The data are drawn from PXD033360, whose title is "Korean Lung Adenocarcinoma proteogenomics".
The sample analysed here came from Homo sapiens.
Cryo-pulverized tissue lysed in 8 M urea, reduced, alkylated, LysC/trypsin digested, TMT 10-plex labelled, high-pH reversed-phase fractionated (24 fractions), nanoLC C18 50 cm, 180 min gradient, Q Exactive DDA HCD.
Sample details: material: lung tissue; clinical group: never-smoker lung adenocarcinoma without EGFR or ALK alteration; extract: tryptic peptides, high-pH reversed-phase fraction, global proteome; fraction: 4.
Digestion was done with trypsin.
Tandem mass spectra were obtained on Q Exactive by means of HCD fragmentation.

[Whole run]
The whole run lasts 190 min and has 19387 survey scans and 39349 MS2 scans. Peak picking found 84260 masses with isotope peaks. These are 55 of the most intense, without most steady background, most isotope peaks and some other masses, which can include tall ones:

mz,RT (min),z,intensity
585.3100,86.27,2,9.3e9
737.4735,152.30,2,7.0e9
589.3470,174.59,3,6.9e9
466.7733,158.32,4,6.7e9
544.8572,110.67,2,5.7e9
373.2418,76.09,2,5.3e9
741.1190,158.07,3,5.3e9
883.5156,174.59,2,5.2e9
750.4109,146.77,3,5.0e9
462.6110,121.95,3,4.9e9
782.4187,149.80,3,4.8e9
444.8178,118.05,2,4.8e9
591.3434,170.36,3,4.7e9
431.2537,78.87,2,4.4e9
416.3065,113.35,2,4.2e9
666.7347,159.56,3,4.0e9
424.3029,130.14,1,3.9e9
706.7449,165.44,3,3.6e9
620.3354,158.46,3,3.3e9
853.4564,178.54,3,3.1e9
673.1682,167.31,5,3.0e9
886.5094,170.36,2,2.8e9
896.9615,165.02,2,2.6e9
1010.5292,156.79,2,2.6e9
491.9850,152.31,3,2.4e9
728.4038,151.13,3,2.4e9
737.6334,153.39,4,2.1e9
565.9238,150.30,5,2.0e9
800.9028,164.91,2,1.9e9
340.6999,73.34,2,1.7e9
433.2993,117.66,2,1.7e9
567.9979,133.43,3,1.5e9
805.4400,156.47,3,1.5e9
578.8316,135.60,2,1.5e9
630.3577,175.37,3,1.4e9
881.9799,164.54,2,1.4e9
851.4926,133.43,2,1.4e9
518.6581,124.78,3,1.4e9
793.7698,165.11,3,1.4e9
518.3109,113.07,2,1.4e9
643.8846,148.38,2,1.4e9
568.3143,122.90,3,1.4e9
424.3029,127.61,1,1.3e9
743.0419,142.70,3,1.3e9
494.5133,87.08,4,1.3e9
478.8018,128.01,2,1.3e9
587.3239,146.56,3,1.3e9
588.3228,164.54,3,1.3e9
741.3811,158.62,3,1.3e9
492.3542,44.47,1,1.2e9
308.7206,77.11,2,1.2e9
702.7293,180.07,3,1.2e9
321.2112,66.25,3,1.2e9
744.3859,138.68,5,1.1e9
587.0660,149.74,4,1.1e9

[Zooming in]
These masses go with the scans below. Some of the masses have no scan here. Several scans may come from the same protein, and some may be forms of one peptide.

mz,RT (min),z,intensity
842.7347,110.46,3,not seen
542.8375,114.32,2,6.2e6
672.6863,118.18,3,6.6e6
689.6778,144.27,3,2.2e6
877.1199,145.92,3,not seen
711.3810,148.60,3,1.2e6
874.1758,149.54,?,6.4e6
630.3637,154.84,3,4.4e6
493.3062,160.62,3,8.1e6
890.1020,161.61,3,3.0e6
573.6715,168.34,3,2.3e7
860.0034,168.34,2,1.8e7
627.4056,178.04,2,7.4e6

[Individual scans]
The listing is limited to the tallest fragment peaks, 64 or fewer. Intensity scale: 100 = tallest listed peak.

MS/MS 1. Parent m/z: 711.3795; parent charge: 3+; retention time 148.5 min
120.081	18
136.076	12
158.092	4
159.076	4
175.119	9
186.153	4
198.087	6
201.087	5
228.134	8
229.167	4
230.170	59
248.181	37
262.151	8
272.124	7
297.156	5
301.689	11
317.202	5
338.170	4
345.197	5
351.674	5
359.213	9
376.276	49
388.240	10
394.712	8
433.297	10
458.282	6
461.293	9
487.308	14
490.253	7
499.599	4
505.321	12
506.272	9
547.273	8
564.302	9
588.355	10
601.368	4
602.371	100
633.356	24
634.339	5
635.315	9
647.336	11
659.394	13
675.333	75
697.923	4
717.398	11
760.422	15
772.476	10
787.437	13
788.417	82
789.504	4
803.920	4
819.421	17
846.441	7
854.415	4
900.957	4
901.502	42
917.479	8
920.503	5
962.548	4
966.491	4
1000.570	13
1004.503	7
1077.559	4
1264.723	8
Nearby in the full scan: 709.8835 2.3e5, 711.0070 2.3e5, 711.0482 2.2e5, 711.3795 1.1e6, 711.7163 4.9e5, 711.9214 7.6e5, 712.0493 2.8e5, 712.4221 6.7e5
Likeliest peptide: [+229.1629]-EMGQLIVQSAEDPEK[+229.1629] (99%)
Source protein: DENN domain-containing protein 10 (DENND10, Q8TCE6) (or a close relative)
Fragment matches: 159.076 = int. SA, 201.087 = int. AE, 228.134 = int. VQ, 230.170 = tag ion, 301.689 = y3 2+, 359.213 = b1, 376.276 = y1, 487.308 = y2-H2O, 490.253 = b2, 505.321 = y2, 547.273 = b3, 602.371 = y3, 647.336 = a4, 675.333 = b4, 717.398 = y4, 760.422 = a5, 788.417 = b5, 846.441 = y5, 901.502 = b6, 917.479 = y6, 1000.570 = b7, 1004.503 = y7

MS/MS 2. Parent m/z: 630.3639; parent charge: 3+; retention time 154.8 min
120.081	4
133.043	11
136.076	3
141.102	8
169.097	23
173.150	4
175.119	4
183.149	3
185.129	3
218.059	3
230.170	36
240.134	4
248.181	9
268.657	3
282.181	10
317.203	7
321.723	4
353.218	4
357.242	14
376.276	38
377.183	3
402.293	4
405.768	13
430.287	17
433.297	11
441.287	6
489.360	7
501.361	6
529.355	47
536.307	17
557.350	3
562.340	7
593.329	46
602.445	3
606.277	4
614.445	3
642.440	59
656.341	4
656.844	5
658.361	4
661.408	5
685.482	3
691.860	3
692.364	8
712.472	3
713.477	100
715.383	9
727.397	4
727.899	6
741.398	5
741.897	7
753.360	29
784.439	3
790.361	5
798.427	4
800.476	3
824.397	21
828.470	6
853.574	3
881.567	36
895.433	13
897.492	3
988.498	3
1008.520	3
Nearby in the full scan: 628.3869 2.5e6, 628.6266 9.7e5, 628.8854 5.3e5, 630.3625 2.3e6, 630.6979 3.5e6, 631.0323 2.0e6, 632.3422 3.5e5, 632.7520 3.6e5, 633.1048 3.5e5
Likeliest peptide: [+229.1629]-SLVLAPALAAC[+57.0215]GC[+57.0215]K[+229.1629] (99%)
Source protein: Thymidine phosphorylase (TYMP, P19971)
Fragment matches: 133.043 = imm(C(cam)), 141.102 = int. AP-CO, 169.097 = int. AP, 185.129 = int. LA, 218.059 = int. C[+57.0215]G, 230.170 = tag ion, 240.134 = int. APA, 268.657 = y2 2+, 282.181 = int. LAP, 317.203 = b1, 353.218 = int. LAPA, 376.276 = y1, 377.183 = y4 2+, 402.293 = a2, 430.287 = b2, 501.361 = a3, 529.355 = b3, 536.307 = y2, 593.329 = y3, 614.445 = a4, 642.440 = b4, 685.482 = a5, 713.477 = b5, 753.360 = y4, 824.397 = y5, 853.574 = a7, 881.567 = b7, 895.433 = y6, 1008.520 = y7

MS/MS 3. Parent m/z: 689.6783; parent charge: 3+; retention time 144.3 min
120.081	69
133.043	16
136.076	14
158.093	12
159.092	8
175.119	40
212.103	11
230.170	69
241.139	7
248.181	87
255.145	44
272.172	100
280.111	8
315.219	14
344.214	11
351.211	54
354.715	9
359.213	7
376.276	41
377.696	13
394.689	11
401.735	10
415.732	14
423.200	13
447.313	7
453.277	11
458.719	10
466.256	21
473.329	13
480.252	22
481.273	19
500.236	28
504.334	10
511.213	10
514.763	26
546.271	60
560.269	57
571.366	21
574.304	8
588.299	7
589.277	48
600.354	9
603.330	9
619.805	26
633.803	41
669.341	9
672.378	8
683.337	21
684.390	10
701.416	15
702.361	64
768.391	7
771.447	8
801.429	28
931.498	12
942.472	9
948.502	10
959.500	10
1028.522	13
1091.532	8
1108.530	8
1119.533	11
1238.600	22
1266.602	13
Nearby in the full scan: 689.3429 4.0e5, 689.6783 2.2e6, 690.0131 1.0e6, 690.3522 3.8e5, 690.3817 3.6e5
Likeliest peptide: [+229.1629]-RISDEEC[+57.0215]FVLGMEPR (99%)
Source protein: DNA-directed RNA polymerase II subunit RPB1 (POLR2A, P24928)
Fragment matches: 120.081 = imm(F), 133.043 = imm(C(cam)), 158.093 = y1-NH3, 175.119 = y1, 230.170 = tag ion, 255.145 = y2-NH3, 272.172 = y2, 351.211 = b4 2+, 415.732 = b5 2+, 480.252 = b6 2+, 560.269 = b7 2+, 589.277 = y5, 633.803 = b8 2+, 683.337 = b9 2+, 684.390 = b4-NH3, 701.416 = b4, 702.361 = y6, 768.391 = b11 2+, 801.429 = y7, 942.472 = b6-NH3, 948.502 = y8, 959.500 = b6, 1091.532 = a7, 1108.530 = y9, 1119.533 = b7, 1238.600 = a8, 1266.602 = b8

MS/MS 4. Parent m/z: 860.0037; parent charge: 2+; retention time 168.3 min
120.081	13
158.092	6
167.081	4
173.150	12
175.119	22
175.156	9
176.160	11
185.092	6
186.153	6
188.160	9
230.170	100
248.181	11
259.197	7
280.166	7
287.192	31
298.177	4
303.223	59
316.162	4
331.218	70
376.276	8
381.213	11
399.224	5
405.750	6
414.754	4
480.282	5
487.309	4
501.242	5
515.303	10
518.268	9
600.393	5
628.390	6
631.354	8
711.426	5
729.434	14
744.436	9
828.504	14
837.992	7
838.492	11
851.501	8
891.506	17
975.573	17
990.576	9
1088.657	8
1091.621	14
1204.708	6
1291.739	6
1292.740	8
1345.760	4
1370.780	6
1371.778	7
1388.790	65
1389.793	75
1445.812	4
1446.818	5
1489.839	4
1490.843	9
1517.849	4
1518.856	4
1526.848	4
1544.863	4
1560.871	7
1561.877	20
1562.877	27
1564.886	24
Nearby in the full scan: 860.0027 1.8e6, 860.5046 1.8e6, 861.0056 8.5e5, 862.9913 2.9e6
Likeliest peptide: [+229.1629]-TPSLTVFLLGQSAR (99%)
Source protein: DNA-directed RNA polymerase II subunit RPB1 (POLR2A, P24928)
Fragment matches: 120.081 = imm(F), 158.092 = y1-NH3, 167.081 = int. PS-H2O, 175.119 = y1, 185.092 = int. PS, 230.170 = tag ion, 280.166 = int. PSL-H2O, 298.177 = int. PSL, 303.223 = a1, 316.162 = y3-NH3, 331.218 = b1, 399.224 = int. PSLT, 487.309 = a3, 501.242 = y5-NH3, 515.303 = b3, 518.268 = y5, 600.393 = a4, 628.390 = b4, 631.354 = y6, 711.426 = b5-H2O, 729.434 = b5, 744.436 = y7, 828.504 = b6, 891.506 = y8, 975.573 = b7, 990.576 = y9, 1088.657 = b8, 1091.621 = y10, 1204.708 = y11, 1291.739 = y12, 1292.740 = y12 13C, 1370.780 = y13-H2O, 1371.778 = y13-H2O 13C, 1388.790 = y13, 1389.793 = y13 13C

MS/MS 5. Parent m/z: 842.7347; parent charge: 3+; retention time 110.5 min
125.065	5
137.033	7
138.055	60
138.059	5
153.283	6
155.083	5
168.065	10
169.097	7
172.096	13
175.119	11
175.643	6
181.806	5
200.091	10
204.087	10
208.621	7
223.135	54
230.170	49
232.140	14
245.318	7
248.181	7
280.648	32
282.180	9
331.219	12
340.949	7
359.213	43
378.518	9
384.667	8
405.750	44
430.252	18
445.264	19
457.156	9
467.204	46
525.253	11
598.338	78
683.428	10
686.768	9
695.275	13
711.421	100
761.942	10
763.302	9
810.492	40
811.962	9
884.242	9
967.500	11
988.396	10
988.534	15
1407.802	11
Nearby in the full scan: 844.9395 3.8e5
Likeliest peptide: [+229.1629]-EAPALVAAGGAPEDDEEDDGRGR (99%)
Source protein: Protein DENND6A (DENND6A, Q8IWF6)
Fragment matches: 169.097 = int. AP, 175.119 = y1, 223.135 = y4 2+, 230.170 = tag ion, 232.140 = y2, 280.648 = y5 2+, 282.180 = int. PAL, 331.219 = a1, 359.213 = b1, 430.252 = b2, 445.264 = y4, 457.156 = int. PEDD, 467.204 = y8 2+, 598.338 = b4, 683.428 = a5, 686.768 = y12-NH3 2+, 695.275 = y12 2+, 711.421 = b5, 810.492 = b6

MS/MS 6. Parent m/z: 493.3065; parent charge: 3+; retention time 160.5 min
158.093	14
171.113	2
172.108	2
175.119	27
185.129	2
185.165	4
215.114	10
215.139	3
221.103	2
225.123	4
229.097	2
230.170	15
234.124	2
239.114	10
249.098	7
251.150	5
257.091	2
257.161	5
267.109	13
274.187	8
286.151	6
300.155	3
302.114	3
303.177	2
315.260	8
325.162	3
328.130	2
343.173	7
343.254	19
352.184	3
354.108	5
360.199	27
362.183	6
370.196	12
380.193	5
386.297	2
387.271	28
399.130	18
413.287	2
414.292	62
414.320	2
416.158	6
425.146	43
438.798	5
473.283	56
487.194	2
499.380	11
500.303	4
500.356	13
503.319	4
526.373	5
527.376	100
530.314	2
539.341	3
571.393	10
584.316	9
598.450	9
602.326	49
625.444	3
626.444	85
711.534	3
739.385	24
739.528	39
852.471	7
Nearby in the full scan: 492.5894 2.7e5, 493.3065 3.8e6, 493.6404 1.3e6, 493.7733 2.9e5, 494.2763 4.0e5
Likeliest peptide: [+229.1629]-LALVLHELGAGR (99%)
Source protein: Thymidine phosphorylase (TYMP, P19971)
Fragment matches: 158.093 = y1-NH3, 171.113 = int. LG, 175.119 = y1, 185.129 = int. AL, 215.114 = y2-NH3, 230.170 = tag ion, 239.114 = int. HE-CO, 249.098 = int. HE-H2O, 251.150 = int. LH, 267.109 = int. HE, 286.151 = y3-NH3, 300.155 = int. ELG, 303.177 = y3, 315.260 = a1, 343.173 = y4-NH3, 343.254 = b1, 360.199 = y4, 362.183 = int. LHE-H2O, 370.196 = y7 2+, 380.193 = int. LHE, 386.297 = a2, 414.292 = b2, 438.798 = b6 2+, 473.283 = y5, 499.380 = a3, 503.319 = b7 2+, 527.376 = b3, 584.316 = y6-H2O, 598.450 = a4, 602.326 = y6, 626.444 = b4, 711.534 = a5, 739.385 = y7, 739.528 = b5, 852.471 = y8

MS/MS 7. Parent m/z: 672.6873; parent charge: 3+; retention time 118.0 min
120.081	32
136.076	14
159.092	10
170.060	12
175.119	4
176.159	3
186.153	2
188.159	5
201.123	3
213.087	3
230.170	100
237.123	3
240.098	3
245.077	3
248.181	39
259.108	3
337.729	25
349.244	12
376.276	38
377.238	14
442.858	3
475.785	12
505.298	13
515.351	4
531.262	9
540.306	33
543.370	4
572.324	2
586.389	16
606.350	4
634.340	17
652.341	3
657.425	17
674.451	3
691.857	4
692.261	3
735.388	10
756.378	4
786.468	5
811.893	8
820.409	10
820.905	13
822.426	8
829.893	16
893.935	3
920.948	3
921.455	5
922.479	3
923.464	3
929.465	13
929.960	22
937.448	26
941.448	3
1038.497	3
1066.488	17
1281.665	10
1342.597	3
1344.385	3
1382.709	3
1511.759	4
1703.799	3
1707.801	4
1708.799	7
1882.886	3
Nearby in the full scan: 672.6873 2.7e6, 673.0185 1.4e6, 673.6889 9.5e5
Likeliest peptide: [+229.1629]-FQETSDEFEAARK[+229.1629] (99%)
Source protein: Structural maintenance of chromosomes protein 1A (SMC1A, Q14683)
Fragment matches: 120.081 = imm(F), 230.170 = tag ion, 245.077 = int. DE, 337.729 = y4 2+, 349.244 = a1, 376.276 = y1, 377.238 = b1, 475.785 = y6 2+, 505.298 = b2, 515.351 = y2-NH3, 540.306 = y7 2+, 586.389 = y3-NH3, 606.350 = a3, 634.340 = b3, 657.425 = y4-NH3, 674.451 = y4, 691.857 = y10 2+, 735.388 = b4, 756.378 = y11 2+, 786.468 = y5-NH3, 811.893 = b12-H2O 2+, 820.409 = y12 2+, 820.905 = y12 2+ 13C, 822.426 = b5, 937.448 = b6, 1038.497 = a7, 1066.488 = b7, 1281.665 = y9, 1342.597 = b9, 1382.709 = y10, 1511.759 = y11

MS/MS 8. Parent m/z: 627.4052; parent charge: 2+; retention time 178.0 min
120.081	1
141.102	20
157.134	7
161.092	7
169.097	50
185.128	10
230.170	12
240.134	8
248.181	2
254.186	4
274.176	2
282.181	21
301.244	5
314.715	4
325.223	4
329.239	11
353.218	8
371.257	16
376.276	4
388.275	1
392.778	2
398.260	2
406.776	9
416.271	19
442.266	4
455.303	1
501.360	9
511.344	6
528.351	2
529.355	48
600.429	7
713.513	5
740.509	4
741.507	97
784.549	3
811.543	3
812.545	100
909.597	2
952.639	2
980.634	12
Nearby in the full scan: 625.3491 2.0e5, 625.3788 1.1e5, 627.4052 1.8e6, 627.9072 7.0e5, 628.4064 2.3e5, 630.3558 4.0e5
Likeliest peptide: [+229.1629]-VSLVLAPALAA (99%)
Source protein: Thymidine phosphorylase (TYMP, P19971)
Fragment matches: 141.102 = int. AP-CO, 157.134 = int. LA-CO, 161.092 = y2, 169.097 = int. AP, 185.128 = int. LA, 230.170 = tag ion, 240.134 = int. APA, 274.176 = y3, 282.181 = int. LAP, 301.244 = a1, 329.239 = b1, 353.218 = int. LAPA, 388.275 = a2, 398.260 = b2-H2O, 416.271 = b2, 442.266 = y5, 501.360 = a3, 511.344 = b3-H2O, 529.355 = b3, 713.513 = a5, 741.507 = b5, 784.549 = a6, 812.545 = b6, 909.597 = b7, 952.639 = a8, 980.634 = b8

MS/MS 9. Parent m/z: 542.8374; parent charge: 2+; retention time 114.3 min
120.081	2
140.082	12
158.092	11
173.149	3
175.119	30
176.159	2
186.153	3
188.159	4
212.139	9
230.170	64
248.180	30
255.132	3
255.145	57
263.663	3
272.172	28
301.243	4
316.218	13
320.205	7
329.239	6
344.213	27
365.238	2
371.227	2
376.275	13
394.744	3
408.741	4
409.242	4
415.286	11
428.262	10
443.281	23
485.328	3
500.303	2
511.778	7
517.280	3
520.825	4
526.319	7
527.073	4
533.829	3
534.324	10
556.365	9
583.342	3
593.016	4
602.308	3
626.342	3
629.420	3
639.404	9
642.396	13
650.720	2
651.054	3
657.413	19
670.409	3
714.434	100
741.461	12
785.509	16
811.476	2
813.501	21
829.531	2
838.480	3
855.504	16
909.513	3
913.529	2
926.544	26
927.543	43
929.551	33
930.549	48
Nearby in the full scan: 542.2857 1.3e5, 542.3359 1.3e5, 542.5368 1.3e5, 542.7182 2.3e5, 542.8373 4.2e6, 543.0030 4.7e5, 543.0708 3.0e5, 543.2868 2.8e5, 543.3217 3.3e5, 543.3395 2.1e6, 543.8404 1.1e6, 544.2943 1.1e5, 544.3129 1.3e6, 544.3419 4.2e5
Likeliest peptide: [+229.1629]-NVTLGVPR (99%)
Source protein: DNA-directed RNA polymerase II subunit RPB1 (POLR2A, P24928)
Fragment matches: 158.092 = y1-NH3, 175.119 = y1, 230.170 = tag ion, 255.145 = y2-NH3, 272.172 = y2, 316.218 = a1, 344.213 = b1, 371.227 = int. VTLG, 415.286 = a2, 428.262 = y4, 443.281 = b2, 526.319 = b3-H2O, 533.829 = parent-H2O 2+, 534.324 = parent-NH3 2+, 629.420 = a4, 639.404 = b4-H2O, 642.396 = y6, 657.413 = b4, 714.434 = b5, 741.461 = y7, 785.509 = a6, 813.501 = b6

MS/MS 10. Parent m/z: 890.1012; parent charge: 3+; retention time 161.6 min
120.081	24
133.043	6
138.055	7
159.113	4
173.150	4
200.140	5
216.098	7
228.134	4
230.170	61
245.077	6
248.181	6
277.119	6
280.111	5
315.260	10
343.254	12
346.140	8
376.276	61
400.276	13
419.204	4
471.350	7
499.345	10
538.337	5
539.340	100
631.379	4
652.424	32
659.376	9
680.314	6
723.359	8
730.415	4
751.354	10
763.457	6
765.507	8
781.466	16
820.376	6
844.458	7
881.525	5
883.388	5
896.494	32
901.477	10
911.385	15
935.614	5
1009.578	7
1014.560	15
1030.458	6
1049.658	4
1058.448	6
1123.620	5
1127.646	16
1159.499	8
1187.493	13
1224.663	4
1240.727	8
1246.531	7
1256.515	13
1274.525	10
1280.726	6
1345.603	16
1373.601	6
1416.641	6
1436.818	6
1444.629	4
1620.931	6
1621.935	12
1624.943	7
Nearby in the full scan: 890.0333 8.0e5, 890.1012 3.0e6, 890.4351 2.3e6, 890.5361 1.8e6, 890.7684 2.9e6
Likeliest peptide: FDRFNAC[+57.0215]FESVATNIDEIYK[+229.1629] (99%)
Source protein: Structural maintenance of chromosomes protein 1A (SMC1A, Q14683)
Fragment matches: 120.081 = imm(F), 133.043 = imm(C(cam)), 200.140 = int. NI-CO, 216.098 = int. TN, 228.134 = int. NI, 230.170 = tag ion, 245.077 = int. DE, 277.119 = int. FE, 376.276 = y1, 419.204 = b3, 539.340 = y2, 652.424 = y3, 680.314 = b5, 723.359 = a6, 751.354 = b6, 763.457 = y4-H2O, 781.466 = y4, 883.388 = a7, 896.494 = y5, 911.385 = b7, 1009.578 = y6, 1030.458 = a8, 1058.448 = b8, 1123.620 = y7, 1159.499 = a9, 1187.493 = b9, 1224.663 = y8, 1246.531 = a10, 1256.515 = b10-H2O, 1274.525 = b10, 1345.603 = a11, 1373.601 = b11, 1416.641 = a12, 1444.629 = b12

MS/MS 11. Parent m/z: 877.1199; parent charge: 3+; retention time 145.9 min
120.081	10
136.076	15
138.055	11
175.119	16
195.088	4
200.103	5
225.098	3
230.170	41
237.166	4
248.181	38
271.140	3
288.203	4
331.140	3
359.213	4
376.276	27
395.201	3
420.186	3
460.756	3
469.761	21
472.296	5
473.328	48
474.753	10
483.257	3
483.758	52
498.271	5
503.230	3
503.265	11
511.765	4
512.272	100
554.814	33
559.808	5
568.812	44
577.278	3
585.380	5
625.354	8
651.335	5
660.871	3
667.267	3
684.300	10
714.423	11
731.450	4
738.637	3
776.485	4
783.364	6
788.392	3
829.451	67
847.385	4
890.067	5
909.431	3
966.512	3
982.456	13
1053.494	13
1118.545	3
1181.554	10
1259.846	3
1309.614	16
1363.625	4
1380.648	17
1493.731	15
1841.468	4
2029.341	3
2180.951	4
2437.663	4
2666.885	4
Likeliest peptide: [+229.1629]-ELLEDHGLLAGAQAAQVGDSYSR (99%)
Source protein: Probable ATP-dependent RNA helicase DHX34 (DHX34, Q14147)
Fragment matches: 136.076 = imm(Y), 175.119 = y1, 195.088 = int. HG, 200.103 = int. AQ, 230.170 = tag ion, 271.140 = int. AQA, 359.213 = b1, 472.296 = b2, 474.753 = b6-H2O 2+, 483.758 = b6 2+, 503.265 = b7-H2O 2+, 512.272 = b7 2+, 559.808 = b8-H2O 2+, 568.812 = b8 2+, 585.380 = b3, 625.354 = b9 2+, 660.871 = b10 2+, 667.267 = y6-NH3, 684.300 = y6, 714.423 = b4, 783.364 = y7, 829.451 = b5, 966.512 = b6, 982.456 = y9, 1053.494 = y10, 1181.554 = y11, 1309.614 = y13, 1363.625 = y14-NH3, 1380.648 = y14, 1493.731 = y15

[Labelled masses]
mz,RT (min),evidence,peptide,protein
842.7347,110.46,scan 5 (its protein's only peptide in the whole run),[+229.1629]-EAPALVAAGGAPEDDEEDDGRGR,DENND6A (rests on one peptide)
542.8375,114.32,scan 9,[+229.1629]-NVTLGVPR,POLR2A
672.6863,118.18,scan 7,[+229.1629]-FQETSDEFEAARK[+229.1629],SMC1A
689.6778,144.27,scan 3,[+229.1629]-RISDEEC[+57.0215]FVLGMEPR,POLR2A
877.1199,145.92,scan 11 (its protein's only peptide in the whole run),[+229.1629]-ELLEDHGLLAGAQAAQVGDSYSR,DHX34 (rests on one peptide)
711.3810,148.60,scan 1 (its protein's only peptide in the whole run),[+229.1629]-EMGQLIVQSAEDPEK[+229.1629],DENND10 (or a close relative) (rests on one peptide)
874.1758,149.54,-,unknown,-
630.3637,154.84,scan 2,[+229.1629]-SLVLAPALAAC[+57.0215]GC[+57.0215]K[+229.1629],TYMP
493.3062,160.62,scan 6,[+229.1629]-LALVLHELGAGR,TYMP
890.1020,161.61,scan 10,FDRFNAC[+57.0215]FESVATNIDEIYK[+229.1629],SMC1A
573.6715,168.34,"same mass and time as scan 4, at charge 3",[+229.1629]-TPSLTVFLLGQSAR,POLR2A
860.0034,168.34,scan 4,[+229.1629]-TPSLTVFLLGQSAR,POLR2A
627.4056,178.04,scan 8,[+229.1629]-VSLVLAPALAA,TYMP

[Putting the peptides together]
- Scans 2, 6 and 8: 3 peptides of Thymidine phosphorylase (TYMP, P19971). These scans cover residues 125-139 and 397-408 of its 482 residues.
- Scans 3, 4 and 9: 3 peptides of DNA-directed RNA polymerase II subunit RPB1 (POLR2A, P24928). These scans cover residues 227-241, 1116-1123 and 1136-1149 of its 1970 residues.
- Scans 7 and 10: 2 peptides of Structural maintenance of chromosomes protein 1A (SMC1A, Q14683). These scans cover residues 1038-1050 and 1067-1086 of its 1233 residues.